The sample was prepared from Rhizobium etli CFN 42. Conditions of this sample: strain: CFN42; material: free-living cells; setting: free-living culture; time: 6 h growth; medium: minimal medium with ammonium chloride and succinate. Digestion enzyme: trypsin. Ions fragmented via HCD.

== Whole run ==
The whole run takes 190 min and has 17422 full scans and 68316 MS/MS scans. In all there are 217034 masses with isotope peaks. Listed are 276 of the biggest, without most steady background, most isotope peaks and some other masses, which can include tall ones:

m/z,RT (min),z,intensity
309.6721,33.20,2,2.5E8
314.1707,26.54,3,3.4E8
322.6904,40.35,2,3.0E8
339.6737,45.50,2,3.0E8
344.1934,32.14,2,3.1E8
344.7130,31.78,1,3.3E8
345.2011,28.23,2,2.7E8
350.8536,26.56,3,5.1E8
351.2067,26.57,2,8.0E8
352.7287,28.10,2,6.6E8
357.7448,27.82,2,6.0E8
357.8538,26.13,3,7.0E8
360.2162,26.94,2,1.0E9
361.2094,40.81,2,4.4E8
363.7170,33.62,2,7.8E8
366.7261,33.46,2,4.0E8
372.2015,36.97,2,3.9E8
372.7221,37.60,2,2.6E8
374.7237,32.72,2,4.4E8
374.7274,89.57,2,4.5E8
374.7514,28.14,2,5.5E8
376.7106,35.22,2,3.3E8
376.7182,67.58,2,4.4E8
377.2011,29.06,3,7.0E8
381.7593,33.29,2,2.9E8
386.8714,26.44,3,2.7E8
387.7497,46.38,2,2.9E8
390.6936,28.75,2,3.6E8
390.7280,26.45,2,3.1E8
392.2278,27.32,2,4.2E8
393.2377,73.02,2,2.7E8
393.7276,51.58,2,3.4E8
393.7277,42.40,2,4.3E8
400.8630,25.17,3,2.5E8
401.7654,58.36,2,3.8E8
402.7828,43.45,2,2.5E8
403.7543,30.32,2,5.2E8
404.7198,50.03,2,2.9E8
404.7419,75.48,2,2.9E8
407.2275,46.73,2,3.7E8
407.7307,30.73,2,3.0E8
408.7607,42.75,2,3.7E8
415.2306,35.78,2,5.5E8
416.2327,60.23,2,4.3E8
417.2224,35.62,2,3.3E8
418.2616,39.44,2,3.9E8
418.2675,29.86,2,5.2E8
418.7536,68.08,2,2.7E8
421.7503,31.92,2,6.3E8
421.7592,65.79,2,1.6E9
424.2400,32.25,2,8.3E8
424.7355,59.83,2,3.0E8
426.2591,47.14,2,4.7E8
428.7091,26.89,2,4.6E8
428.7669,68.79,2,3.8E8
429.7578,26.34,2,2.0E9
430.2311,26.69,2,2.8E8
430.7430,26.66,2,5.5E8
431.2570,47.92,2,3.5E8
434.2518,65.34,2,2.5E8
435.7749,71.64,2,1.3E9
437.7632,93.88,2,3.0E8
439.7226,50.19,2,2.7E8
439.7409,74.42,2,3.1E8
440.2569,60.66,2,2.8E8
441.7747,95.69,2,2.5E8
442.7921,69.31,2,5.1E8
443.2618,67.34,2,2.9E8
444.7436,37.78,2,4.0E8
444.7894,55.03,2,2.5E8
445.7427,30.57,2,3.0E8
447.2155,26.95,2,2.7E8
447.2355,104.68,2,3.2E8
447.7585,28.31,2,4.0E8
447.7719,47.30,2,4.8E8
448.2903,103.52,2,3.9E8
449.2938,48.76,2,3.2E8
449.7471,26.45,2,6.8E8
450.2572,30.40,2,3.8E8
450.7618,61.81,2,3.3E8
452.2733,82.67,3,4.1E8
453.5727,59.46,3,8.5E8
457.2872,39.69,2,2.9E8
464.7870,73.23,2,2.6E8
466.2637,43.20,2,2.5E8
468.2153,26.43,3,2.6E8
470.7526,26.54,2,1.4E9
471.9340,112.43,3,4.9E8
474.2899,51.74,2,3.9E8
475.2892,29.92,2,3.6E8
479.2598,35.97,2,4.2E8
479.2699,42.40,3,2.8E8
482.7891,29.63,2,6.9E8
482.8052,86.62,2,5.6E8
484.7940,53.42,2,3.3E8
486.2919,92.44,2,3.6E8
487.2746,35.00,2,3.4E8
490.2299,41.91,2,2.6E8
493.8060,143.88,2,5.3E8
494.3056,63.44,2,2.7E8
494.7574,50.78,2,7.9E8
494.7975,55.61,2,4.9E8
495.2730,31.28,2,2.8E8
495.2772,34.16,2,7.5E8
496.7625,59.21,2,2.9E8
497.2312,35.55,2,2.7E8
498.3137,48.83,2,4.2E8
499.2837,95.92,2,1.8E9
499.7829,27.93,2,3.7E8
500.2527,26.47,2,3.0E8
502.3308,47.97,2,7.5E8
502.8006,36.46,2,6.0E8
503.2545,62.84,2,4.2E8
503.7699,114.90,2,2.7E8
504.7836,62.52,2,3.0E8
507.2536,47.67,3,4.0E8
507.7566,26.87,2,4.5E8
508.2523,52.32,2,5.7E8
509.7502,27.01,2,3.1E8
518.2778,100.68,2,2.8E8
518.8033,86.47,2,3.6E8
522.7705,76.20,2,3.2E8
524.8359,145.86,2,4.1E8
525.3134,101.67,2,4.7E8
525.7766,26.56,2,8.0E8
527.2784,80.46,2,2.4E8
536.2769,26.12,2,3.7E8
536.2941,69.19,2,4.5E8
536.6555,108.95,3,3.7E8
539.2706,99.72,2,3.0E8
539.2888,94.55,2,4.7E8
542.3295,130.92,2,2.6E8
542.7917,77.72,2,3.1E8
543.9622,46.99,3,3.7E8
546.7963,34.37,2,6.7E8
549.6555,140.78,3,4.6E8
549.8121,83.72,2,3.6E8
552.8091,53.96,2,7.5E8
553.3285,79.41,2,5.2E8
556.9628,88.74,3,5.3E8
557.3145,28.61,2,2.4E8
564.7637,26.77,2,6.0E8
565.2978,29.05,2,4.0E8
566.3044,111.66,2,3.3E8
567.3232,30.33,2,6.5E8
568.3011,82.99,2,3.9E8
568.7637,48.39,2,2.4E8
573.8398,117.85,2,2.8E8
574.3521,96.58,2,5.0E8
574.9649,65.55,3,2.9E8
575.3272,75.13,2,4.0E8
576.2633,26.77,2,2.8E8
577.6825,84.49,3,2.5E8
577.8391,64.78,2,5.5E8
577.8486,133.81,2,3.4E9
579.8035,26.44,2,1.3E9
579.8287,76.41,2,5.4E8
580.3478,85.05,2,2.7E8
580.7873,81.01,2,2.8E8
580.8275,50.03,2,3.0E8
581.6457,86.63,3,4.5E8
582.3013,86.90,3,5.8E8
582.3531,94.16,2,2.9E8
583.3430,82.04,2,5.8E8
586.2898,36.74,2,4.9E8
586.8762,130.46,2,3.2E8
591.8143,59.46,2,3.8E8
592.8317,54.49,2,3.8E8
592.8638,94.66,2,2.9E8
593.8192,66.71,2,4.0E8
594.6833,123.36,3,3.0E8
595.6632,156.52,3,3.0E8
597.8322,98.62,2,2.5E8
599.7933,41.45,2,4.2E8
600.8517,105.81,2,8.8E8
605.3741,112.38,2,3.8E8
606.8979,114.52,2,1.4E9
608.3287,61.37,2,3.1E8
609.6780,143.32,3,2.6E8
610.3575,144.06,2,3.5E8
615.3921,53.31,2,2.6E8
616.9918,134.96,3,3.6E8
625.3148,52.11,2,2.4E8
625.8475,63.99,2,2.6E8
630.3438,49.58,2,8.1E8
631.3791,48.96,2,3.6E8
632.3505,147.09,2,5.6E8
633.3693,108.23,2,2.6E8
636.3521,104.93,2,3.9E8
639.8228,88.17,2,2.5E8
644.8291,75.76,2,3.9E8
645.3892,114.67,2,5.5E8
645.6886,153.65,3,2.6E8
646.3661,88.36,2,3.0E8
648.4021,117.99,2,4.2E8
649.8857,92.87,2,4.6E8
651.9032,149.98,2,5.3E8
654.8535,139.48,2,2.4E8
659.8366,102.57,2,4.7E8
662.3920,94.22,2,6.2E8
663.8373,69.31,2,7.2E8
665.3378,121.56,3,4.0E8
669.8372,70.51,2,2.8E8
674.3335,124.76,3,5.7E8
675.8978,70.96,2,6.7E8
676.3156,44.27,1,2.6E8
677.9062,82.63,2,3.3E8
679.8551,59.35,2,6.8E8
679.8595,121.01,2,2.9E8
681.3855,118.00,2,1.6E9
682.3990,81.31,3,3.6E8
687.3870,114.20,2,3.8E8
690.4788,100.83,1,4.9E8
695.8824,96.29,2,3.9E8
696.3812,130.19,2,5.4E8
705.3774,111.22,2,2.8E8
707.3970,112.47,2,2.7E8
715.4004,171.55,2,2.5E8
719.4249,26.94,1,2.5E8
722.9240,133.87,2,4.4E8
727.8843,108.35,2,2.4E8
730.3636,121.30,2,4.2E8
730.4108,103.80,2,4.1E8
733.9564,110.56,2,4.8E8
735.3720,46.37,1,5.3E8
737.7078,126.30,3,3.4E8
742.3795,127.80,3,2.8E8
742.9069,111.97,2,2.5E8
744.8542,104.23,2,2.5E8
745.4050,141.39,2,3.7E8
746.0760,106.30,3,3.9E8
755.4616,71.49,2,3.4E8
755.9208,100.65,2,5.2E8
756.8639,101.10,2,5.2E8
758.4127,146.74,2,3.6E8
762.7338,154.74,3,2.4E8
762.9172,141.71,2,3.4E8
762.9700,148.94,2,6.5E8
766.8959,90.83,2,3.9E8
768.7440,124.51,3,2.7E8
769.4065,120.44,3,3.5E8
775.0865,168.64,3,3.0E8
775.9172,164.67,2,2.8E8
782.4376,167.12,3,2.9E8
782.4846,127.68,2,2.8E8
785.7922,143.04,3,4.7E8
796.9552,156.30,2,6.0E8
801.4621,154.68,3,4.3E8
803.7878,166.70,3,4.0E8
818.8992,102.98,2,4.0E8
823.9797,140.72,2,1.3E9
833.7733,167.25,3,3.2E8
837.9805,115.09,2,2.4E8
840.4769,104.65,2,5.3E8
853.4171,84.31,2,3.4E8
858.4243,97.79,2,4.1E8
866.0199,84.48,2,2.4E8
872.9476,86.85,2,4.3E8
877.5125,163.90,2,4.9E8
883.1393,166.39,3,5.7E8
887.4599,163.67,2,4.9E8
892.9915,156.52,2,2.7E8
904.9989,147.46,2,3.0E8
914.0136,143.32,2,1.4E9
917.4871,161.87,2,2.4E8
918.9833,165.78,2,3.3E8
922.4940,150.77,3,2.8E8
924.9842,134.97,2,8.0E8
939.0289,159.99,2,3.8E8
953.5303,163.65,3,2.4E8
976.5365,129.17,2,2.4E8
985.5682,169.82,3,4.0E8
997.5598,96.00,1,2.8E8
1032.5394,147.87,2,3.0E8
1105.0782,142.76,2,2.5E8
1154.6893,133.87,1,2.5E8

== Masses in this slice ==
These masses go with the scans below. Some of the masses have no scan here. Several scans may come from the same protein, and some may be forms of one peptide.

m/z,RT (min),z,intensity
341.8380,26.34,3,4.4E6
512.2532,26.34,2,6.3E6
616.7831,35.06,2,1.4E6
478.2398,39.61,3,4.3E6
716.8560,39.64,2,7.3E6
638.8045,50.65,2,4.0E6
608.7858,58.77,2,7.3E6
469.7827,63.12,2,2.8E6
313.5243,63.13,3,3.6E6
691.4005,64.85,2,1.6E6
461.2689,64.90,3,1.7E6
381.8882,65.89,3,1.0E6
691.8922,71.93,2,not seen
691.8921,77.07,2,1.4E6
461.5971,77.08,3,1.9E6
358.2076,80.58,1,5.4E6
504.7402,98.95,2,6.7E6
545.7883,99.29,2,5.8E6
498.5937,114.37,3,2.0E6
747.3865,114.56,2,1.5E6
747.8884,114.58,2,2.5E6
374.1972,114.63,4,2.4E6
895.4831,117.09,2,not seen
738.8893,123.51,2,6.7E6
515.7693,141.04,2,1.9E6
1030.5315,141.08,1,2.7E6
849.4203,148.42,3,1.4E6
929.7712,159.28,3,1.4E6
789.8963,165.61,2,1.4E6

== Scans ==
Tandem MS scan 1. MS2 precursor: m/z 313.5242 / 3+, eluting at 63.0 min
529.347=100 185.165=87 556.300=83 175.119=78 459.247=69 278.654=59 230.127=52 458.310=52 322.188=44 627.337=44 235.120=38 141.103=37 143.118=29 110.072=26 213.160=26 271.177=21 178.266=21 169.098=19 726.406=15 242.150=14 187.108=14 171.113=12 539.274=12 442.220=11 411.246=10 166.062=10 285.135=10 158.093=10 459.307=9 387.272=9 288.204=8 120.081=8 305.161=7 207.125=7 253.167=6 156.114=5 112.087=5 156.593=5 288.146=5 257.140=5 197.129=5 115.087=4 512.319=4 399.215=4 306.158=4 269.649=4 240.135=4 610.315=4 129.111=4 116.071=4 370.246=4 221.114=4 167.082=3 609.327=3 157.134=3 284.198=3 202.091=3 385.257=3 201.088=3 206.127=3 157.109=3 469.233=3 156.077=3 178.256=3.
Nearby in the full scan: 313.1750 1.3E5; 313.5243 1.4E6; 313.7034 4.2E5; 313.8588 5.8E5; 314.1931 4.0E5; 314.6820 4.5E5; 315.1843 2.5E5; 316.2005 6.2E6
Interpretation: VIVAPHFR
Confidence: 0.99
Source protein: Sensory box/GGDEF family protein (RHE_CH00976, Q2KBJ9)
Fragment ions: 175.12 -> y1; 322.19 -> y2; 459.25 -> y3; 230.13 -> y3++; 556.30 -> y4; 278.65 -> y4++; 627.34 -> y5; 726.41 -> y6; 213.16 -> b2; 157.11 -> y1-H2O; 158.09 -> y1-NH3; 305.16 -> y2-NH3; 442.22 -> y3-NH3; 539.27 -> y4-NH3; 610.32 -> y5-NH3; 185.17 -> a2; 141.10 -> internal-AP-CO; 143.12 -> internal-VA-CO; 169.10 -> internal-AP; 171.11 -> internal-VA; 207.13 -> internal-PH-CO; 235.12 -> internal-PH; 257.14 -> internal-HF-CO; 284.20 -> internal-IVA; 285.14 -> internal-HF; 306.16 -> internal-APH; 110.07 -> immonium H; 112.09 -> immonium R-NH3; 120.08 -> immonium F

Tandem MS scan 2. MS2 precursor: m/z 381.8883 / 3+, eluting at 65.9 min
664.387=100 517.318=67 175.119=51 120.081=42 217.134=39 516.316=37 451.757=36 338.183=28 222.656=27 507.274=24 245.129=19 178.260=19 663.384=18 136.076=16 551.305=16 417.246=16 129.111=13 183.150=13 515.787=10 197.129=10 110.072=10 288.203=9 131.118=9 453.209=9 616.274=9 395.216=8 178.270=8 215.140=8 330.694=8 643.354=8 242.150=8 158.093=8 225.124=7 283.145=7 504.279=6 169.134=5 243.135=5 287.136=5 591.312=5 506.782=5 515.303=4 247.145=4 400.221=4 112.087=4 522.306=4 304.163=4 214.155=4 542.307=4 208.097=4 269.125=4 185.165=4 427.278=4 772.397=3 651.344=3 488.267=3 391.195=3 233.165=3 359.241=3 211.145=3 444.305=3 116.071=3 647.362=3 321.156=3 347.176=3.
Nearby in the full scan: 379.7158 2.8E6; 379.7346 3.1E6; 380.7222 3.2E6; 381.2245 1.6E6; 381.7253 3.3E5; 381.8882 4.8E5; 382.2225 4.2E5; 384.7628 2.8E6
Interpretation: LQLETDLRR
Confidence: 0.99
Source protein: Sensory box/GGDEF family protein (RHE_CH00976, Q2KBJ9)
Fragment ions: 175.12 -> y1; 444.31 -> y3; 222.66 -> y3++; 330.69 -> y5++; 395.22 -> y6++; 451.76 -> y7++; 515.79 -> y8++; 242.15 -> b2; 158.09 -> y1-NH3; 427.28 -> y3-NH3; 542.31 -> y4-NH3; 643.35 -> y5-NH3; 772.40 -> y6-NH3; 506.78 -> y8-H2O++; 507.27 -> y8-NH3++; 225.12 -> b2-NH3; 214.16 -> a2; 112.09 -> immonium R-NH3

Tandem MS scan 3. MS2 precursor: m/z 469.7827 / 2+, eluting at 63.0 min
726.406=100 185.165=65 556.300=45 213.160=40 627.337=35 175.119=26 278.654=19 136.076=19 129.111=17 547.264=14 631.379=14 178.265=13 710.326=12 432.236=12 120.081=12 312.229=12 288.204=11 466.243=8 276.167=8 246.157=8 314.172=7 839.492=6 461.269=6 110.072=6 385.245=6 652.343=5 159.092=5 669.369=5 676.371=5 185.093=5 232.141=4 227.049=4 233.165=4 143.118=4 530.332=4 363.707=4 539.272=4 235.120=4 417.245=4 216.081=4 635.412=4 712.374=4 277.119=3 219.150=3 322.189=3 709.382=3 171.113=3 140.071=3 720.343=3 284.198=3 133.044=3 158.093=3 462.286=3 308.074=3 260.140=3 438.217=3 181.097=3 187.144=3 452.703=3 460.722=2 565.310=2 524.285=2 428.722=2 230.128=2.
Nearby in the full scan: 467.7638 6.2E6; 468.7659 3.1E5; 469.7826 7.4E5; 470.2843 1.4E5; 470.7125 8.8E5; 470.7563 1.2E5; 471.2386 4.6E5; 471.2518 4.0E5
Same neutral mass as scan 1, at another charge and at about the same time. Recurring here: that scan's b2, y1, y2, y4, y4++, y5 and y6.
Interpretation: VIVAPHFR
Confidence: 0.99
Source protein: Sensory box/GGDEF family protein (RHE_CH00976, Q2KBJ9)
Fragment ions: 175.12 -> y1; 322.19 -> y2; 556.30 -> y4; 278.65 -> y4++; 627.34 -> y5; 314.17 -> y5++; 726.41 -> y6; 363.71 -> y6++; 839.49 -> y7; 213.16 -> b2; 312.23 -> b3; 158.09 -> y1-NH3; 539.27 -> y4-NH3; 709.38 -> y6-NH3; 185.17 -> a2; 461.27 -> precursor-NH3++; 143.12 -> internal-VA-CO; 171.11 -> internal-VA; 235.12 -> internal-PH; 284.20 -> internal-IVA; 110.07 -> immonium H; 120.08 -> immonium F

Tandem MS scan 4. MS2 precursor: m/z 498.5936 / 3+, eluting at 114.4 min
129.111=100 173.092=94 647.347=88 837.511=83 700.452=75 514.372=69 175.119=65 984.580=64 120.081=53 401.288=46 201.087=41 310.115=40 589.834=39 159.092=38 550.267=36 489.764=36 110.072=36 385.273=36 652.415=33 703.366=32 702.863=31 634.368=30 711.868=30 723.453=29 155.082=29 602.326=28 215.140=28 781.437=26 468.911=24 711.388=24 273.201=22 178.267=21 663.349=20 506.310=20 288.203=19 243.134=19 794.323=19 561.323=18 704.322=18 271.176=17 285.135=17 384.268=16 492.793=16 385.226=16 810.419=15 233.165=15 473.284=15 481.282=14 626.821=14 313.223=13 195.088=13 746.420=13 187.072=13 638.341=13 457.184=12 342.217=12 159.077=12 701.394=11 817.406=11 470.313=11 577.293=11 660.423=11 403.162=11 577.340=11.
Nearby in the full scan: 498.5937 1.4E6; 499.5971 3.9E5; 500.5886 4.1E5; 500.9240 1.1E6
Interpretation: AEDGHFHWLLIR
Confidence: 0.99
Source protein: Sensory box/GGDEF family protein (RHE_CH00976, Q2KBJ9)
Fragment ions: 175.12 -> y1; 288.20 -> y2; 401.29 -> y3; 514.37 -> y4; 700.45 -> y5; 837.51 -> y6; 984.58 -> y7; 492.79 -> y7++; 561.32 -> y8++; 589.83 -> y9++; 647.35 -> y10++; 711.87 -> y11++; 201.09 -> b2; 794.32 -> b7; 271.18 -> y2-NH3; 342.22 -> y5-NH3++; 638.34 -> y10-H2O++; 702.86 -> y11-H2O++; 173.09 -> a2; 195.09 -> internal-GH; 285.14 -> internal-HF; 310.12 -> internal-DGH; 457.18 -> internal-DGHF; 110.07 -> immonium H; 120.08 -> immonium F; 159.09 -> immonium W; 703.37 -> y11-H2O++ 13C

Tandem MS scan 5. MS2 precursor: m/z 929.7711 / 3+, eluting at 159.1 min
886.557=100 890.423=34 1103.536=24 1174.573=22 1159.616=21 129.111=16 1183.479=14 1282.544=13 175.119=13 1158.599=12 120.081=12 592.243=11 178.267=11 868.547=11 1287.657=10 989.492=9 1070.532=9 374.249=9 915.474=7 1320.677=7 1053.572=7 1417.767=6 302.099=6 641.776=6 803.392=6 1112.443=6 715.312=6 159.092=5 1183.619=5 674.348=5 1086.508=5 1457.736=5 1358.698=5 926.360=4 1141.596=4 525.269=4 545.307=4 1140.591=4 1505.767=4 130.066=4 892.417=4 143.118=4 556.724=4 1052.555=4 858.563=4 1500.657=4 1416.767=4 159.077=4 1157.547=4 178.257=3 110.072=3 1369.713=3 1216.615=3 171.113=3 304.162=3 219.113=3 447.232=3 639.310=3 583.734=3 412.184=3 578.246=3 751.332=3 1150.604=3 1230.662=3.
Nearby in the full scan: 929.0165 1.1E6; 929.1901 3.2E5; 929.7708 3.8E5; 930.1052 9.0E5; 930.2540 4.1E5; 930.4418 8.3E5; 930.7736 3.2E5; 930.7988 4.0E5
Interpretation: ASSENHQGDWAVFALANVSEEQLER
Confidence: 0.99
Source protein: Sensory box/GGDEF family protein (RHE_CH00976, Q2KBJ9)
Fragment ions: 175.12 -> y1; 304.16 -> y2; 545.31 -> y4; 674.35 -> y5; 803.39 -> y6; 890.42 -> y7; 989.49 -> y8; 1103.54 -> y9; 1174.57 -> y10; 1287.66 -> y11; 1358.70 -> y12; 1505.77 -> y13; 159.08 -> b2; 926.36 -> b9; 1112.44 -> b10; 556.72 -> b10++; 1183.48 -> b11; 592.24 -> b11++; 1282.54 -> b12; 641.78 -> b12++; 715.31 -> b13++; 1500.66 -> b14; 1086.51 -> y9-NH3; 1157.55 -> y10-NH3; 583.73 -> b11-NH3++; 143.12 -> internal-AV-CO; 171.11 -> internal-AV; 219.11 -> internal-FA; 110.07 -> immonium H; 120.08 -> immonium F; 159.09 -> immonium W

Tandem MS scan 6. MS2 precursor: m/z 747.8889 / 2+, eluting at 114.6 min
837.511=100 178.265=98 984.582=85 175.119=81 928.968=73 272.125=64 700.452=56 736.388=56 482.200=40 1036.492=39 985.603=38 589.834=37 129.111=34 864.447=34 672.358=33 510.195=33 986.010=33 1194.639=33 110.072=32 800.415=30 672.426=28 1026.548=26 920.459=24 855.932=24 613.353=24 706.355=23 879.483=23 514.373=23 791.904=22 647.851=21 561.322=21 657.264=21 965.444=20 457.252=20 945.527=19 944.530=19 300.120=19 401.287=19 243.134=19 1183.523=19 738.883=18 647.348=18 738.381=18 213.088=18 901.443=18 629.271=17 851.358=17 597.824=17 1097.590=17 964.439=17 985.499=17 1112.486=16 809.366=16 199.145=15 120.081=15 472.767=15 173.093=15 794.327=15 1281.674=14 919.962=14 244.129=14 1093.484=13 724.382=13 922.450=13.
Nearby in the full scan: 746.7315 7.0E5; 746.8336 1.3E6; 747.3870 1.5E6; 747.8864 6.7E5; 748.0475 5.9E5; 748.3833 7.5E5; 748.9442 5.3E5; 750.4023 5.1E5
Interpretation: AEDGHFHWLLIR at M+1
Confidence: 0.99
Source protein: Sensory box/GGDEF family protein (RHE_CH00976, Q2KBJ9)
Fragment ions: 175.12 -> y1; 401.29 -> y3; 514.37 -> y4; 700.45 -> y5; 837.51 -> y6; 984.58 -> y7; 561.32 -> y8++; 589.83 -> y9++; 647.35 -> y10++; 510.20 -> b5; 657.26 -> b6; 794.33 -> b7; 1093.48 -> b9; 173.09 -> a2; 482.20 -> a5; 629.27 -> a6; 738.38 -> precursor-H2O++; 110.07 -> immonium H; 120.08 -> immonium F; 647.85 -> y10++ 13C; 738.88 -> precursor-H2O++ 13C

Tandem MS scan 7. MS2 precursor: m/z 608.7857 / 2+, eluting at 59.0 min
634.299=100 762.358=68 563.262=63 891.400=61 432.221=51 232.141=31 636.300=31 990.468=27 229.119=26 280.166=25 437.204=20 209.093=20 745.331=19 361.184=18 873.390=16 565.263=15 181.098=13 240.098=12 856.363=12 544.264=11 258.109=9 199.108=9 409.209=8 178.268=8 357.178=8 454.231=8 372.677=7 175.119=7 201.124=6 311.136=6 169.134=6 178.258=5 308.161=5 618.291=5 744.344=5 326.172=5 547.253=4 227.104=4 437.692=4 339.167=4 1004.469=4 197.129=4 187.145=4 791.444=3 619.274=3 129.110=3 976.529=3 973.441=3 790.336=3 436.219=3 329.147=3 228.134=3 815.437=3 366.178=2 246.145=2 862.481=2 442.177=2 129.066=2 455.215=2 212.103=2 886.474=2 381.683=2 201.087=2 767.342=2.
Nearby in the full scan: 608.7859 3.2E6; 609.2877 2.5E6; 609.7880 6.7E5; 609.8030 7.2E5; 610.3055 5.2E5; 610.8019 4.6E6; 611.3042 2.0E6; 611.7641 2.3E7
Interpretation: EPVEQAMAEGR
Confidence: 0.99
Source protein: Guanylate kinase (gmk, Q2KA85)
Fragment ions: 175.12 -> y1; 232.14 -> y2; 361.18 -> y3; 432.22 -> y4; 563.26 -> y5; 634.30 -> y6; 762.36 -> y7; 381.68 -> y7++; 891.40 -> y8; 990.47 -> y9; 544.26 -> y10++; 227.10 -> b2; 326.17 -> b3; 455.22 -> b4; 744.34 -> y7-H2O; 745.33 -> y7-NH3; 372.68 -> y7-H2O++; 873.39 -> y8-H2O; 437.69 -> y8-NH3++; 973.44 -> y9-NH3; 209.09 -> b2-H2O; 308.16 -> b3-H2O; 437.20 -> b4-H2O; 565.26 -> b5-H2O; 636.30 -> b6-H2O; 767.34 -> b7-H2O; 199.11 -> a2; 169.13 -> internal-PV-CO; 197.13 -> internal-PV; 201.09 -> internal-AE; 201.12 -> internal-VE-CO; 229.12 -> internal-VE; 240.10 -> internal-EQ-H2O; 258.11 -> internal-EQ; 311.14 -> internal-EQA-H2O; 329.15 -> internal-EQA; 339.17 -> internal-VEQ-H2O; 357.18 -> internal-VEQ; 454.23 -> internal-PVEQ

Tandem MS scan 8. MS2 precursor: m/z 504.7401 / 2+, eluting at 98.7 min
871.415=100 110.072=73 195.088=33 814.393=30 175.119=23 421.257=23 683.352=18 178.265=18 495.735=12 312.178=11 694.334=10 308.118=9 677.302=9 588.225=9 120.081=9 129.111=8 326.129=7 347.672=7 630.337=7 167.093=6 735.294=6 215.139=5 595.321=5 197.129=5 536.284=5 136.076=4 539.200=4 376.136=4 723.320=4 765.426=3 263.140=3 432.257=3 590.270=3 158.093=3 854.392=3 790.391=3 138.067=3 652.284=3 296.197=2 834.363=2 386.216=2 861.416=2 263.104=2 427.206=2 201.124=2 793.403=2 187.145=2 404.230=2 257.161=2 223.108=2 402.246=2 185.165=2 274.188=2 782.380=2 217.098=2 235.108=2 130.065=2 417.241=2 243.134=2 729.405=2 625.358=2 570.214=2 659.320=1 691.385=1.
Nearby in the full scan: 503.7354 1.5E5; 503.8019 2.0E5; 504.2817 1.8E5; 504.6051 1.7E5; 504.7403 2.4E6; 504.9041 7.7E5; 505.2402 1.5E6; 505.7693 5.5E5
Interpretation: HGMFDFVR
Confidence: 0.99
Source protein: Guanylate kinase (gmk, Q2KA85)
Fragment ions: 175.12 -> y1; 274.19 -> y2; 421.26 -> y3; 536.28 -> y4; 683.35 -> y5; 814.39 -> y6; 871.42 -> y7; 195.09 -> b2; 326.13 -> b3; 588.23 -> b5; 735.29 -> b6; 834.36 -> b7; 158.09 -> y1-NH3; 257.16 -> y2-NH3; 404.23 -> y3-NH3; 854.39 -> y7-NH3; 427.21 -> y7-H2O++; 308.12 -> b3-H2O; 570.21 -> b5-H2O; 167.09 -> a2; 495.74 -> precursor-H2O++; 235.11 -> internal-FD-CO; 263.10 -> internal-FD; 110.07 -> immonium H; 120.08 -> immonium F

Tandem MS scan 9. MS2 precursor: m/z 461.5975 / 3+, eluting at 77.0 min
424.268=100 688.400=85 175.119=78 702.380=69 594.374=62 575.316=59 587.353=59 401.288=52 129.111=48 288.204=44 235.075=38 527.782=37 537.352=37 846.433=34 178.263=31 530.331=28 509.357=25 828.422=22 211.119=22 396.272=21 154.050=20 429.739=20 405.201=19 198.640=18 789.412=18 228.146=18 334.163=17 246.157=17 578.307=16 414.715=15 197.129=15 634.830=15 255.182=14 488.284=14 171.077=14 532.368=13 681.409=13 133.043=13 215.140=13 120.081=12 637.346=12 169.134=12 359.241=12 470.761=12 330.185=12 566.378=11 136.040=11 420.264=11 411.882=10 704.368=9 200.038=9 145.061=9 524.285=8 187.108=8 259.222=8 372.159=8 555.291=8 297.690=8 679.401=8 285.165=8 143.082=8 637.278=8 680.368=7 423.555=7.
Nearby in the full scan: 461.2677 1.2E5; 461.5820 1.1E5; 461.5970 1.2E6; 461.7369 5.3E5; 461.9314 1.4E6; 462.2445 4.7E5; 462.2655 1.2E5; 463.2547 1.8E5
Interpretation: ARPVLGSN[+0.9840]GEIIR
Confidence: 0.99
Source protein: Sensory box/GGDEF family protein (RHE_CH00976, Q2KBJ9)
Fragment ions: 175.12 -> y1; 288.20 -> y2; 401.29 -> y3; 530.33 -> y4; 587.35 -> y5; 702.38 -> y6; 789.41 -> y7; 846.43 -> y8; 228.15 -> b2; 424.27 -> b4; 537.35 -> b5; 594.37 -> b6; 297.69 -> b6++; 681.41 -> b7; 828.42 -> y8-H2O; 414.72 -> y8-H2O++; 211.12 -> b2-NH3; 396.27 -> a4; 509.36 -> a5; 566.38 -> a6; 145.06 -> internal-GS; 169.13 -> internal-PV-CO; 197.13 -> internal-PV

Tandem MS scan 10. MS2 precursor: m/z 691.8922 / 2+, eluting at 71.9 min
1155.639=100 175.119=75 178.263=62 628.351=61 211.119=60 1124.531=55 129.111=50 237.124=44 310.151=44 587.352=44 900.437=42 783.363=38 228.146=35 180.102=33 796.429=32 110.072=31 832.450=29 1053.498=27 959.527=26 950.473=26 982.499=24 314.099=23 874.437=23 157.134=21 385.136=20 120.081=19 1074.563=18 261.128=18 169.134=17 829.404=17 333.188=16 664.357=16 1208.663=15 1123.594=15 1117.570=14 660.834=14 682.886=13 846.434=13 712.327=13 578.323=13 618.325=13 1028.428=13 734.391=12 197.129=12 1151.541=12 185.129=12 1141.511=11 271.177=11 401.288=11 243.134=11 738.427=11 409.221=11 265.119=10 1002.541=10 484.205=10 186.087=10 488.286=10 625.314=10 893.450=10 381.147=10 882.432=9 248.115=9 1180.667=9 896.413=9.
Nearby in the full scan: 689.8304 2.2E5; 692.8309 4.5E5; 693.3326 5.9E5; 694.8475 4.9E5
The same neutral mass as scan 9, at another charge, but 5 min earlier. The peaks in common include that scan's b2, y1, y3, y5 and y8.
Interpretation: ARPVLGSN[+0.9840]GEIIR
Confidence: 0.98
Source protein: Sensory box/GGDEF family protein (RHE_CH00976, Q2KBJ9)
Fragment ions: 175.12 -> y1; 401.29 -> y3; 587.35 -> y5; 846.43 -> y8; 1155.64 -> y11; 578.32 -> y11++; 228.15 -> b2; 796.43 -> b8; 982.50 -> b10; 1208.66 -> b12; 271.18 -> y2-NH3; 829.40 -> y8-NH3; 211.12 -> b2-NH3; 1180.67 -> a12; 682.89 -> precursor-H2O++

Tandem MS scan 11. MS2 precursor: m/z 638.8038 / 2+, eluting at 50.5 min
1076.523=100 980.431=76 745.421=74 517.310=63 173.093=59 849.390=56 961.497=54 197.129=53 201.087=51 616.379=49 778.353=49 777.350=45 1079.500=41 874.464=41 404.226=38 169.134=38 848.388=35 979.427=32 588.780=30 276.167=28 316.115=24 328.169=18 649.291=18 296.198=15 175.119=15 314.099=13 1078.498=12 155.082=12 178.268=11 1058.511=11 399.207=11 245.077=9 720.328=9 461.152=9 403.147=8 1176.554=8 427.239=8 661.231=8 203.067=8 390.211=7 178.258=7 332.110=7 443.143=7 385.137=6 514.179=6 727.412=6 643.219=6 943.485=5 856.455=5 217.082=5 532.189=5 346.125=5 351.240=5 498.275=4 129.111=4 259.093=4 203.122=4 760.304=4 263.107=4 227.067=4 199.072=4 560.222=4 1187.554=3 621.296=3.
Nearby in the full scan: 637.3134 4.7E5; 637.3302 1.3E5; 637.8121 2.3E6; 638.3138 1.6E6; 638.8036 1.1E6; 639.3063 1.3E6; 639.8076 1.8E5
Interpretation: AEDSEEVIQTR
Confidence: 0.99
Source protein: Guanylate kinase (gmk, Q2KA85)
Fragment ions: 175.12 -> y1; 276.17 -> y2; 404.23 -> y3; 517.31 -> y4; 616.38 -> y5; 745.42 -> y6; 874.46 -> y7; 961.50 -> y8; 1076.52 -> y9; 201.09 -> b2; 316.12 -> b3; 403.15 -> b4; 532.19 -> b5; 661.23 -> b6; 760.30 -> b7; 727.41 -> y6-H2O; 856.46 -> y7-H2O; 943.49 -> y8-H2O; 1058.51 -> y9-H2O; 1187.55 -> y10-H2O; 385.14 -> b4-H2O; 514.18 -> b5-H2O; 643.22 -> b6-H2O; 173.09 -> a2; 199.07 -> internal-SE-H2O; 203.07 -> internal-DS; 217.08 -> internal-SE; 227.07 -> internal-ED-H2O; 245.08 -> internal-ED; 259.09 -> internal-EE; 314.10 -> internal-EDS-H2O; 332.11 -> internal-EDS; 346.13 -> internal-SEE; 461.15 -> internal-EDSE

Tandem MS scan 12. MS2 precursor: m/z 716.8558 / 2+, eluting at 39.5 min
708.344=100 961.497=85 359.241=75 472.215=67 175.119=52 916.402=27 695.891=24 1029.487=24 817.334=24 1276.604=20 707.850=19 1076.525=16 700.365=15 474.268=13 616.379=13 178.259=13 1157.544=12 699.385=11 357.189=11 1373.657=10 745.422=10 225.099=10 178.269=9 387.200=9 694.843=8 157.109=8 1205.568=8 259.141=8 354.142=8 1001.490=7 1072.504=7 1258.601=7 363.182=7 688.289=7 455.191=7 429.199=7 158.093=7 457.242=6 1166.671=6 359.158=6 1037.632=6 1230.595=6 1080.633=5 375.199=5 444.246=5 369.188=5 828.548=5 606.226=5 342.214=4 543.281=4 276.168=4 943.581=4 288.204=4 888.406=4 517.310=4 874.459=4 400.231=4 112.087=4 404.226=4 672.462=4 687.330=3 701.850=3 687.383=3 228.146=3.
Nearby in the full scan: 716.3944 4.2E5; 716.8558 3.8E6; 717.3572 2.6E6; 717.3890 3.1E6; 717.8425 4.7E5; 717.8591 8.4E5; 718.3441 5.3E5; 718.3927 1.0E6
Against scan 11, this peptide measures about 156.10 Da heavier. The peaks in common include scan 11's y2, y3, y4, y5, y6, y7, y8 and y9. Shifted by that mass: scan 11's b2 to 357.19 (b3 here), b3 to 472.22 (b4 here), b5 to 688.29 (b6 here), b6 to 817.33 (b7 here), b7 to 916.40 (b8 here).
Interpretation: RAEDSEEVIQTR
Confidence: 0.99
Source protein: Guanylate kinase (gmk, Q2KA85)
Fragment ions: 175.12 -> y1; 276.17 -> y2; 404.23 -> y3; 517.31 -> y4; 616.38 -> y5; 745.42 -> y6; 874.46 -> y7; 961.50 -> y8; 1076.53 -> y9; 1205.57 -> y10; 1276.60 -> y11; 228.15 -> b2; 357.19 -> b3; 472.22 -> b4; 688.29 -> b6; 817.33 -> b7; 916.40 -> b8; 1029.49 -> b9; 1157.54 -> b10; 1258.60 -> b11; 157.11 -> y1-H2O; 158.09 -> y1-NH3; 259.14 -> y2-NH3; 387.20 -> y3-NH3; 455.19 -> b4-NH3; 888.41 -> a8; 1001.49 -> a9; 1230.60 -> a11; 707.85 -> precursor-H2O++; 708.34 -> precursor-NH3++; 112.09 -> immonium R-NH3

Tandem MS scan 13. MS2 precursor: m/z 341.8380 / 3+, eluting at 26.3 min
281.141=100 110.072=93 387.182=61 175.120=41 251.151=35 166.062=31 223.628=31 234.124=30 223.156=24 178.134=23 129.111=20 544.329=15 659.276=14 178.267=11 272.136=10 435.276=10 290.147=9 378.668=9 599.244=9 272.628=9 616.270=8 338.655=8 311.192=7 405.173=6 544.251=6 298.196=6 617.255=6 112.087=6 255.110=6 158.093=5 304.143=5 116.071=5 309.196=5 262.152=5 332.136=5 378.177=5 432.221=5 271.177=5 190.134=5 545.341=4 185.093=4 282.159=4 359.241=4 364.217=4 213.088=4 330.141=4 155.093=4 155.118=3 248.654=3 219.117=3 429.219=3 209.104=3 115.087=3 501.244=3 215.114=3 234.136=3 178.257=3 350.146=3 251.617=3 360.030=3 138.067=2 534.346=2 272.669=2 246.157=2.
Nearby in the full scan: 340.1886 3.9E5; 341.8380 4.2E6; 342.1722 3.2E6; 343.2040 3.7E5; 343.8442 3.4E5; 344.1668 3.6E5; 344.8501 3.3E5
Interpretation: LHPDDRDR
Confidence: 0.99
Source protein: Sensory box/GGDEF family protein (RHE_CH00976, Q2KBJ9)
Fragment ions: 175.12 -> y1; 290.15 -> y2; 223.63 -> y3++; 281.14 -> y4++; 338.66 -> y5++; 387.18 -> y6++; 304.14 -> y7+++; 251.15 -> b2; 158.09 -> y1-NH3; 272.14 -> y2-H2O; 429.22 -> y3-NH3; 215.11 -> y3-NH3++; 544.25 -> y4-NH3; 272.63 -> y4-NH3++; 659.28 -> y5-NH3; 330.14 -> y5-NH3++; 378.18 -> y6-H2O++; 378.67 -> y6-NH3++; 223.16 -> a2; 185.09 -> internal-PD-CO; 213.09 -> internal-PD; 350.15 -> internal-HPD; 599.24 -> internal-PDDRD; 110.07 -> immonium H; 112.09 -> immonium R-NH3

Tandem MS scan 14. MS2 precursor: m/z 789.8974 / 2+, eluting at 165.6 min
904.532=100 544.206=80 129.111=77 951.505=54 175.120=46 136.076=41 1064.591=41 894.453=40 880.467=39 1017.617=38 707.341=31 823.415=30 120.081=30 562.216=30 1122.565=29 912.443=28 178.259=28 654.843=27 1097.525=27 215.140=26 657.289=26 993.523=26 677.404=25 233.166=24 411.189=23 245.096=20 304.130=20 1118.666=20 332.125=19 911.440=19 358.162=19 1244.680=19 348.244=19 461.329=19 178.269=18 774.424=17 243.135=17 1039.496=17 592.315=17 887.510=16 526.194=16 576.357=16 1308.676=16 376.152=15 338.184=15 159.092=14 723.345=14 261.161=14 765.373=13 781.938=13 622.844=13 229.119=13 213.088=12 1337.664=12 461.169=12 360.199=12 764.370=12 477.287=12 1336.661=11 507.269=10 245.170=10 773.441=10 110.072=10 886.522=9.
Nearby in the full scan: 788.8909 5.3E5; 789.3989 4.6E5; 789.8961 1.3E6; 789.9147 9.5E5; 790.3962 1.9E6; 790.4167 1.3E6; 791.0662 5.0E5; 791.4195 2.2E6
Interpretation: LEDVEVAGFEALMR
Confidence: 0.99
Source protein: Sensory box/GGDEF family protein (RHE_CH00976, Q2KBJ9)
Fragment ions: 175.12 -> y1; 823.42 -> y7; 894.45 -> y8; 993.52 -> y9; 1122.57 -> y10; 1336.66 -> y12; 243.14 -> b2; 358.16 -> b3; 215.14 -> a2; 120.08 -> immonium F; 1337.66 -> y12 13C

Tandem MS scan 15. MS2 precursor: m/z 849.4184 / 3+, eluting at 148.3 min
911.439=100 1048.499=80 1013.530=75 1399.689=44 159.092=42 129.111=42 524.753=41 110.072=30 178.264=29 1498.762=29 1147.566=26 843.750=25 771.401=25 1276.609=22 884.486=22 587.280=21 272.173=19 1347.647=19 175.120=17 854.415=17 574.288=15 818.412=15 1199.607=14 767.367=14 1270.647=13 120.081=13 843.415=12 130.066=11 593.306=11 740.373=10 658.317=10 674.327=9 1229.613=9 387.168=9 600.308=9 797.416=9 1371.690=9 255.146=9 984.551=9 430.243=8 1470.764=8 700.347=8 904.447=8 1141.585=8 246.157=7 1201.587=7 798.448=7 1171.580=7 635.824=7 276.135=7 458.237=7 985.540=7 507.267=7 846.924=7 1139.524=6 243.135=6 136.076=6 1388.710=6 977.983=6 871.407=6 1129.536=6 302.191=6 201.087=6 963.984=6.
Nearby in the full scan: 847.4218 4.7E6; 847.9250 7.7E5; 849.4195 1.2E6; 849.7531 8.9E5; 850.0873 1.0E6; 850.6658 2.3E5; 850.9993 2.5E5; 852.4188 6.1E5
Interpretation: LRDSDALLEWAEVHGNFYGTPR
Confidence: 0.99
Source protein: Guanylate kinase (gmk, Q2KA85)
Fragment ions: 175.12 -> y1; 272.17 -> y2; 430.24 -> y4; 593.31 -> y5; 740.37 -> y6; 854.42 -> y7; 911.44 -> y8; 1048.50 -> y9; 524.75 -> y9++; 1147.57 -> y10; 574.29 -> y10++; 1276.61 -> y11; 1347.65 -> y12; 674.33 -> y12++; 767.37 -> y13++; 587.28 -> b5; 658.32 -> b6; 771.40 -> b7; 884.49 -> b8; 1013.53 -> b9; 507.27 -> b9++; 1199.61 -> b10; 600.31 -> b10++; 1270.65 -> b11; 635.82 -> b11++; 1399.69 -> b12; 700.35 -> b12++; 1498.76 -> b13; 818.41 -> b14++; 846.92 -> b15++; 255.15 -> y2-NH3; 985.54 -> a9; 1371.69 -> a12; 1470.76 -> a13; 843.42 -> precursor-H2O+++; 843.75 -> precursor-NH3+++; 201.09 -> internal-AE; 243.14 -> internal-LE; 387.17 -> internal-EWA; 110.07 -> immonium H; 120.08 -> immonium F; 136.08 -> immonium Y; 159.09 -> immonium W

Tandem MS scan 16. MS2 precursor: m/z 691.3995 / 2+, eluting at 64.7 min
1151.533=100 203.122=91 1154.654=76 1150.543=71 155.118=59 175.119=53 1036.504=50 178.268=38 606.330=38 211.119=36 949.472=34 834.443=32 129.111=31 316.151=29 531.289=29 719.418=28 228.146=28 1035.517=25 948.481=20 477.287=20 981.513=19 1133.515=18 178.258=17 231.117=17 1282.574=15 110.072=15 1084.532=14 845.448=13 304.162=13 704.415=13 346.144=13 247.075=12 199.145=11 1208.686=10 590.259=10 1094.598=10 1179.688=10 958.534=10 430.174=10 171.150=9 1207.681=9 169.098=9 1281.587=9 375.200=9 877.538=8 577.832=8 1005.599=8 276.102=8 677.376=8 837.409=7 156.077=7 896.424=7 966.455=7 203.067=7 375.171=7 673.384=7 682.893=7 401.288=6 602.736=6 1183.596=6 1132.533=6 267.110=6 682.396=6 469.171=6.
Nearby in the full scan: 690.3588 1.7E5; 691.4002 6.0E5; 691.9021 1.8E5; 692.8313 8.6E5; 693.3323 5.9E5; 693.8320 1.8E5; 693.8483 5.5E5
Against scan 10, the neutral mass is about 0.99 Da lighter. The peaks in common include scan 10's b2, y1 and y3. Moved by the same mass, divided by the ion's charge: scan 10's b10 to 981.51, b12 to 1207.68, y8 to 845.45, y11 to 1154.65, y11++ to 577.83.
Interpretation: ARPVLGSNGEIIR
Confidence: 0.99
Source protein: Sensory box/GGDEF family protein (RHE_CH00976, Q2KBJ9)
Fragment ions: 175.12 -> y1; 401.29 -> y3; 845.45 -> y8; 958.53 -> y9; 1154.65 -> y11; 577.83 -> y11++; 228.15 -> b2; 981.51 -> b10; 1094.60 -> b11; 1207.68 -> b12; 211.12 -> b2-NH3; 1179.69 -> a12; 682.40 -> precursor-H2O++; 682.89 -> precursor-NH3++; 1208.69 -> b12 13C

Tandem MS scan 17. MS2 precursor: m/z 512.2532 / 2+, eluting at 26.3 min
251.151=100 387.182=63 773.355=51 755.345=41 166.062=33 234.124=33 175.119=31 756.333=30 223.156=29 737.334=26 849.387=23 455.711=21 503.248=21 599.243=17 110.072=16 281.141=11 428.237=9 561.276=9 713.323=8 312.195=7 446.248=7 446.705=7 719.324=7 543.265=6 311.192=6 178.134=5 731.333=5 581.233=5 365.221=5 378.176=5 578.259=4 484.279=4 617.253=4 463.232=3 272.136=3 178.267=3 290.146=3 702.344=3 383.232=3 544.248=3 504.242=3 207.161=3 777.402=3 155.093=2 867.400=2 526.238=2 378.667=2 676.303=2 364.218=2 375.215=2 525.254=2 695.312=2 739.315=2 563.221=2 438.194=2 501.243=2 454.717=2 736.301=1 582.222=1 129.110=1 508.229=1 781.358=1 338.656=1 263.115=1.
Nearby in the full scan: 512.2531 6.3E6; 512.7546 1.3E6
The same neutral mass as scan 13, at another charge and at about the same time. Recurring here: scan 13's b2, y1, y2, y4++, y5++ and y6++.
Interpretation: LHPDDRDR
Confidence: 0.99
Source protein: Sensory box/GGDEF family protein (RHE_CH00976, Q2KBJ9)
Fragment ions: 175.12 -> y1; 290.15 -> y2; 446.25 -> y3; 561.28 -> y4; 281.14 -> y4++; 676.30 -> y5; 338.66 -> y5++; 773.36 -> y6; 387.18 -> y6++; 455.71 -> y7++; 251.15 -> b2; 463.23 -> b4; 578.26 -> b5; 849.39 -> b7; 272.14 -> y2-H2O; 428.24 -> y3-H2O; 543.27 -> y4-H2O; 544.25 -> y4-NH3; 755.35 -> y6-H2O; 756.33 -> y6-NH3; 378.18 -> y6-H2O++; 378.67 -> y6-NH3++; 446.71 -> y7-H2O++; 223.16 -> a2; 503.25 -> precursor-H2O++; 599.24 -> internal-PDDRD; 110.07 -> immonium H

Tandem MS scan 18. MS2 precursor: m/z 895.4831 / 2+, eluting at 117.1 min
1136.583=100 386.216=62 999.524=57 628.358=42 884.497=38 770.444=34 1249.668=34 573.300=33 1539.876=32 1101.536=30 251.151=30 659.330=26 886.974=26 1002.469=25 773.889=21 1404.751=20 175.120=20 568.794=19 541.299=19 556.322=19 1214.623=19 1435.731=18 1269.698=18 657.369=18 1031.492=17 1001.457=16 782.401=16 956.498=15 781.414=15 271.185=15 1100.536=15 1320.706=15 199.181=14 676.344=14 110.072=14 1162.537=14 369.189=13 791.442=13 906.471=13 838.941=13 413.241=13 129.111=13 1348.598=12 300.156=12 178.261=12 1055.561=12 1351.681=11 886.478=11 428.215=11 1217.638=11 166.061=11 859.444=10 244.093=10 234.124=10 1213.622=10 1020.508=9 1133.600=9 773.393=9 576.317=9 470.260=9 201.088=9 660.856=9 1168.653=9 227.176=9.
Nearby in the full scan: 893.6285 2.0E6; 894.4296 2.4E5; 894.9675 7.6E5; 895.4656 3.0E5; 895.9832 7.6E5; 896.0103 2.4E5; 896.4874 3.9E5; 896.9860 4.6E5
Interpretation: LLQDALHDNLTGLPNR
Confidence: 0.99
Source protein: Sensory box/GGDEF family protein (RHE_CH00976, Q2KBJ9)
Fragment ions: 175.12 -> y1; 386.22 -> y3; 556.32 -> y5; 657.37 -> y6; 884.50 -> y8; 999.52 -> y9; 1136.58 -> y10; 568.79 -> y10++; 1249.67 -> y11; 1320.71 -> y12; 660.86 -> y12++; 1435.73 -> y13; 782.40 -> y14++; 838.94 -> y15++; 227.18 -> b2; 470.26 -> b4; 541.30 -> b5; 791.44 -> b7; 906.47 -> b8; 1020.51 -> b9; 1133.60 -> b10; 1404.75 -> b13; 369.19 -> y3-NH3; 773.39 -> y14-H2O++; 773.89 -> y14-NH3++; 199.18 -> a2; 886.48 -> precursor-H2O++; 886.97 -> precursor-NH3++; 244.09 -> internal-QD; 251.15 -> internal-LH; 300.16 -> internal-DAL; 428.22 -> internal-LQDA; 110.07 -> immonium H
Probable second peptide in the scan: AEIEGEMGDSLPGMQAR (2+), giving 201.09 -> b2; 659.33 -> y6; 859.44 -> y8; 1031.49 -> y10; 1162.54 -> y11; 1348.60 -> y13

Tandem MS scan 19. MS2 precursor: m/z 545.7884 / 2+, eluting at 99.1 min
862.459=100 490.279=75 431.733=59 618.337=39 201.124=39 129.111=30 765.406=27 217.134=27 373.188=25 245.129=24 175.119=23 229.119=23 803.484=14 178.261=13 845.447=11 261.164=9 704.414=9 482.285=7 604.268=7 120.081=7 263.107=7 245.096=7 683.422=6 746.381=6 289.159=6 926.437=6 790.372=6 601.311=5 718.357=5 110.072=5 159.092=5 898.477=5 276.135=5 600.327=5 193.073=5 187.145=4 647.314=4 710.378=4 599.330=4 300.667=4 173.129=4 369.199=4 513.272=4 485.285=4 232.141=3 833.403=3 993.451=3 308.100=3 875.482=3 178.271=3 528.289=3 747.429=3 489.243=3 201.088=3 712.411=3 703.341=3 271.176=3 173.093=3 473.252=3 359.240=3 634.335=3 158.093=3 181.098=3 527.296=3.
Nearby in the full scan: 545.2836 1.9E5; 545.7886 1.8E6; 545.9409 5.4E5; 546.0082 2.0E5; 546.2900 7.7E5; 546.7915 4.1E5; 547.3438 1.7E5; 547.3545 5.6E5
Interpretation: VEPFQPAFR
Confidence: 0.99
Source protein: Sensory box/GGDEF family protein (RHE_CH00976, Q2KBJ9)
Fragment ions: 175.12 -> y1; 490.28 -> y4; 618.34 -> y5; 765.41 -> y6; 862.46 -> y7; 431.73 -> y7++; 229.12 -> b2; 158.09 -> y1-NH3; 473.25 -> y4-NH3; 601.31 -> y5-NH3; 201.12 -> a2; 217.13 -> internal-PF-CO; 245.13 -> internal-PF; 276.14 -> internal-FQ; 373.19 -> internal-PFQ; 120.08 -> immonium F

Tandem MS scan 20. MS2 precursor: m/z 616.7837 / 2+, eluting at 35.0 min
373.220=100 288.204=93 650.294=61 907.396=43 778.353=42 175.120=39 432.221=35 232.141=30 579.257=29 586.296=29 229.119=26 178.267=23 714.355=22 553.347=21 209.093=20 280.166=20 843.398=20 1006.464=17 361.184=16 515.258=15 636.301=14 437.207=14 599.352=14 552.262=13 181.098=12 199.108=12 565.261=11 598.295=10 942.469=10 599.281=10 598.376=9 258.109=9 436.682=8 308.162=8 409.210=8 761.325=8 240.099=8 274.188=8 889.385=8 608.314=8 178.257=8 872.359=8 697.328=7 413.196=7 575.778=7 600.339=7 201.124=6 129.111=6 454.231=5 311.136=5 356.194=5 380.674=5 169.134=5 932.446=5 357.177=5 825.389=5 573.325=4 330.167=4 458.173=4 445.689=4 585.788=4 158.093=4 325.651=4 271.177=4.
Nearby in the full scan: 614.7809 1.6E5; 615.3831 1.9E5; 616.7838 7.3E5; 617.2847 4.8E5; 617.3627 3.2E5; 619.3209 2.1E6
Relative to scan 7, this peptide measures about 16.00 Da heavier. Recurring here: that scan's y1, y2, y3 and y4. Shifted by that mass: that scan's y5 to 579.26, y6 to 650.29, y7 to 778.35, y8 to 907.40, y9 to 1006.46.
Interpretation: EPVEQAM[+15.9949]AEGR
Confidence: 0.99
Source protein: Guanylate kinase (gmk, Q2KA85)
Fragment ions: 175.12 -> y1; 232.14 -> y2; 361.18 -> y3; 432.22 -> y4; 579.26 -> y5; 650.29 -> y6; 325.65 -> y6++; 778.35 -> y7; 907.40 -> y8; 1006.46 -> y9; 552.26 -> y10++; 158.09 -> y1-NH3; 515.26 -> y5-CH4SO; 586.30 -> y6-CH4SO; 714.36 -> y7-CH4SO; 761.33 -> y7-NH3; 380.67 -> y7-H2O++; 843.40 -> y8-CH4SO; 889.39 -> y8-H2O; 445.69 -> y8-NH3++; 942.47 -> y9-CH4SO; 209.09 -> b2-H2O; 308.16 -> b3-H2O; 437.21 -> b4-H2O; 565.26 -> b5-H2O; 636.30 -> b6-H2O; 199.11 -> a2; 201.12 -> internal-VE-CO; 229.12 -> internal-VE; 240.10 -> internal-EQ-H2O; 258.11 -> internal-EQ; 357.18 -> internal-VEQ; 454.23 -> internal-PVEQ

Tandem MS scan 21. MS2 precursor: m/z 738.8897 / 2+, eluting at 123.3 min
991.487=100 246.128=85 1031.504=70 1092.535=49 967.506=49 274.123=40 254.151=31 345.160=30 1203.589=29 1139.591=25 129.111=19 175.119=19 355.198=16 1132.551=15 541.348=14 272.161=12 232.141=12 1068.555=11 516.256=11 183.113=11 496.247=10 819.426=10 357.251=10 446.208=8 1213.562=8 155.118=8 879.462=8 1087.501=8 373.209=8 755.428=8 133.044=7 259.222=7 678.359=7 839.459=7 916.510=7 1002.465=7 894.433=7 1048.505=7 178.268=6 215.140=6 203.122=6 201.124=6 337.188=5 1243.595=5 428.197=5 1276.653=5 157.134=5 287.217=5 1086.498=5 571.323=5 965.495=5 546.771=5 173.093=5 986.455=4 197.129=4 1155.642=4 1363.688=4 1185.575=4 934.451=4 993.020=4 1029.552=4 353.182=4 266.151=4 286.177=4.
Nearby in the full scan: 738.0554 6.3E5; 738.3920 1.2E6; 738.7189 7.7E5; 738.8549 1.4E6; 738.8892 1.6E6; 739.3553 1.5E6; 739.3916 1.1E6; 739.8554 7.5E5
Interpretation: ISAITPSEGFALDR
Confidence: 0.99
Source protein: Sensory box/GGDEF family protein (RHE_CH00976, Q2KBJ9)
Fragment ions: 175.12 -> y1; 678.36 -> y6; 894.43 -> y8; 991.49 -> y9; 496.25 -> y9++; 1092.54 -> y10; 546.77 -> y10++; 1276.65 -> y12; 1363.69 -> y13; 201.12 -> b2; 272.16 -> b3; 183.11 -> b2-H2O; 254.15 -> b3-H2O; 286.18 -> internal-AIT; 373.21 -> internal-SAIT
Probable second peptide in the scan: C[+57.0215]IATPDM[+15.9949]MPLVGR (2+), giving 232.14 -> y2; 274.12 -> b2; 345.16 -> b3; 446.21 -> b4; 541.35 -> y5; 819.43 -> y7; 934.45 -> y8; 1031.50 -> y9; 1132.55 -> y10; 1203.59 -> y11

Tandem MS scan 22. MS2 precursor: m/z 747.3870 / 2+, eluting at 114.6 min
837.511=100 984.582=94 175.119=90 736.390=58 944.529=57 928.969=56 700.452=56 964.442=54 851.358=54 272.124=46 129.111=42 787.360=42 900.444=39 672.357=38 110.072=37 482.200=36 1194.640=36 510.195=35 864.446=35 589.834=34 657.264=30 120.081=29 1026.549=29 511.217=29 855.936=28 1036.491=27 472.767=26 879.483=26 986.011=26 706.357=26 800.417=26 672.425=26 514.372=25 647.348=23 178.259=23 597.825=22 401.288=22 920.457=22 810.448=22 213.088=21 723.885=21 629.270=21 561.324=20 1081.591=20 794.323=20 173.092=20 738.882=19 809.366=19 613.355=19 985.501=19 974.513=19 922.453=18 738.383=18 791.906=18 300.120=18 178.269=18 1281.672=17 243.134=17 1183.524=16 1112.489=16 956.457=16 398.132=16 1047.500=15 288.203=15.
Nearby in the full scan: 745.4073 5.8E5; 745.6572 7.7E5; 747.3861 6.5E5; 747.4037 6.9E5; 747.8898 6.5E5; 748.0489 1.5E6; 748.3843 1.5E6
The same neutral mass as scan 4, in a different charge state and at about the same time. The peaks in common include that scan's y3, y4, y5, y6, y7, y8++, y9++ and y10++.
Interpretation: AEDGHFHWLLIR
Confidence: 0.99
Source protein: Sensory box/GGDEF family protein (RHE_CH00976, Q2KBJ9)
Fragment ions: 175.12 -> y1; 288.20 -> y2; 401.29 -> y3; 514.37 -> y4; 700.45 -> y5; 837.51 -> y6; 984.58 -> y7; 561.32 -> y8++; 589.83 -> y9++; 647.35 -> y10++; 510.20 -> b5; 657.26 -> b6; 794.32 -> b7; 173.09 -> a2; 482.20 -> a5; 629.27 -> a6; 738.38 -> precursor-H2O++; 110.07 -> immonium H; 120.08 -> immonium F; 738.88 -> precursor-H2O++ 13C

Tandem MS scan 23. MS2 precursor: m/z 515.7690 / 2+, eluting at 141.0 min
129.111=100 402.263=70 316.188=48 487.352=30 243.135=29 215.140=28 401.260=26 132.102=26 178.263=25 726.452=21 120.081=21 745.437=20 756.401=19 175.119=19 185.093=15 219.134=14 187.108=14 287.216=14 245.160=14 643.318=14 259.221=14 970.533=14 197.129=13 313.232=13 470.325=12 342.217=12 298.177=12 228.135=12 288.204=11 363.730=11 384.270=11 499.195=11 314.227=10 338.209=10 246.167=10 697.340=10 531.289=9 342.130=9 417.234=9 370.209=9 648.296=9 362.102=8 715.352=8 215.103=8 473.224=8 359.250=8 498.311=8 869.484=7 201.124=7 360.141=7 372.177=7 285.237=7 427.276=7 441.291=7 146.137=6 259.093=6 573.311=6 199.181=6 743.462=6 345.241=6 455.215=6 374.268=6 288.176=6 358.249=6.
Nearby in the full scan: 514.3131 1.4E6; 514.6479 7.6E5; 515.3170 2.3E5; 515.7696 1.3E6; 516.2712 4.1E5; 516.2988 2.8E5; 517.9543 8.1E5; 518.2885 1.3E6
Interpretation: ELLEETPSL
Confidence: 0.99
Source protein: Guanylate kinase (gmk, Q2KA85)
Fragment ions: 132.10 -> y1; 219.13 -> y2; 316.19 -> y3; 417.23 -> y4; 243.14 -> b2; 715.35 -> b6; 201.12 -> y2-H2O; 298.18 -> y3-H2O; 338.21 -> b3-H2O; 697.34 -> b6-H2O; 215.14 -> a2; 342.13 -> internal-EET-H2O; 360.14 -> internal-EET; 372.18 -> internal-LEE; 473.22 -> internal-LEET
Probable second peptide in the scan: MDDVLTILTHTER (3+), giving 175.12 -> y1; 362.10 -> b3; 643.32 -> y5; 756.40 -> y6; 869.48 -> y7; 970.53 -> y8

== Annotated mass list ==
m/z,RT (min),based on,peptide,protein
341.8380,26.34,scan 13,LHPDDRDR,Sensory box/GGDEF family protein (Q2KBJ9)
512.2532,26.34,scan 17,LHPDDRDR,Sensory box/GGDEF family protein (Q2KBJ9)
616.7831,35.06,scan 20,EPVEQAM[+15.9949]AEGR,gmk
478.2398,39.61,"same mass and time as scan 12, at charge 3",RAEDSEEVIQTR,gmk
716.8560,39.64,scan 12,RAEDSEEVIQTR,gmk
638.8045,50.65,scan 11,AEDSEEVIQTR,gmk
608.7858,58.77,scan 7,EPVEQAMAEGR,gmk
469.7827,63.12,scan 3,VIVAPHFR,Sensory box/GGDEF family protein (Q2KBJ9)
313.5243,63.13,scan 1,VIVAPHFR,Sensory box/GGDEF family protein (Q2KBJ9)
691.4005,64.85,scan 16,ARPVLGSNGEIIR,Sensory box/GGDEF family protein (Q2KBJ9)
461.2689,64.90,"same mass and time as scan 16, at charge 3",ARPVLGSNGEIIR,Sensory box/GGDEF family protein (Q2KBJ9)
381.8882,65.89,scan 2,LQLETDLRR,Sensory box/GGDEF family protein (Q2KBJ9)
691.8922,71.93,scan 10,ARPVLGSN[+0.9840]GEIIR,Sensory box/GGDEF family protein (Q2KBJ9)
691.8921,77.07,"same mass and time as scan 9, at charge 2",ARPVLGSN[+0.9840]GEIIR,Sensory box/GGDEF family protein (Q2KBJ9)
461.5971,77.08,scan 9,ARPVLGSN[+0.9840]GEIIR,Sensory box/GGDEF family protein (Q2KBJ9)
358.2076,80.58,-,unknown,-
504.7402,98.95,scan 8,HGMFDFVR,gmk
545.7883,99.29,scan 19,VEPFQPAFR,Sensory box/GGDEF family protein (Q2KBJ9)
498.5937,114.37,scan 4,AEDGHFHWLLIR,Sensory box/GGDEF family protein (Q2KBJ9)
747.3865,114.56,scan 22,AEDGHFHWLLIR,Sensory box/GGDEF family protein (Q2KBJ9)
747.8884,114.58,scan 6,AEDGHFHWLLIR at M+1,Sensory box/GGDEF family protein (Q2KBJ9)
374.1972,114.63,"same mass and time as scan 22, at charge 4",AEDGHFHWLLIR,Sensory box/GGDEF family protein (Q2KBJ9)
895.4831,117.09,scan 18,LLQDALHDNLTGLPNR,Sensory box/GGDEF family protein (Q2KBJ9)
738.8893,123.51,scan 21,ISAITPSEGFALDR,Sensory box/GGDEF family protein (Q2KBJ9)
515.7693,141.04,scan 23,ELLEETPSL,gmk
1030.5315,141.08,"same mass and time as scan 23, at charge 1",ELLEETPSL,gmk
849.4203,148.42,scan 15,LRDSDALLEWAEVHGNFYGTPR,gmk
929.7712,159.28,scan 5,ASSENHQGDWAVFALANVSEEQLER,Sensory box/GGDEF family protein (Q2KBJ9)
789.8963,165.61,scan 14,LEDVEVAGFEALMR,Sensory box/GGDEF family protein (Q2KBJ9)

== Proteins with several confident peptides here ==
- Scans 1, 2, 3, 4, 5, 6, 9, 10, 13, 14, 16, 17, 18, 19, 21 and 22: 10 peptides of Sensory box/GGDEF family protein (RHE_CH00976, Q2KBJ9). These scans cover residues 79-111, 127-140, 456-463, 487-511, 529-544, 692-700, 707-715 and 732-745 of its 965 residues.
- Scans 7, 8, 11, 12, 15, 20 and 23: 6 peptides of Guanylate kinase (gmk, Q2KA85). These scans cover residues 74-106, 148-159 and 204-220 of its 220 residues.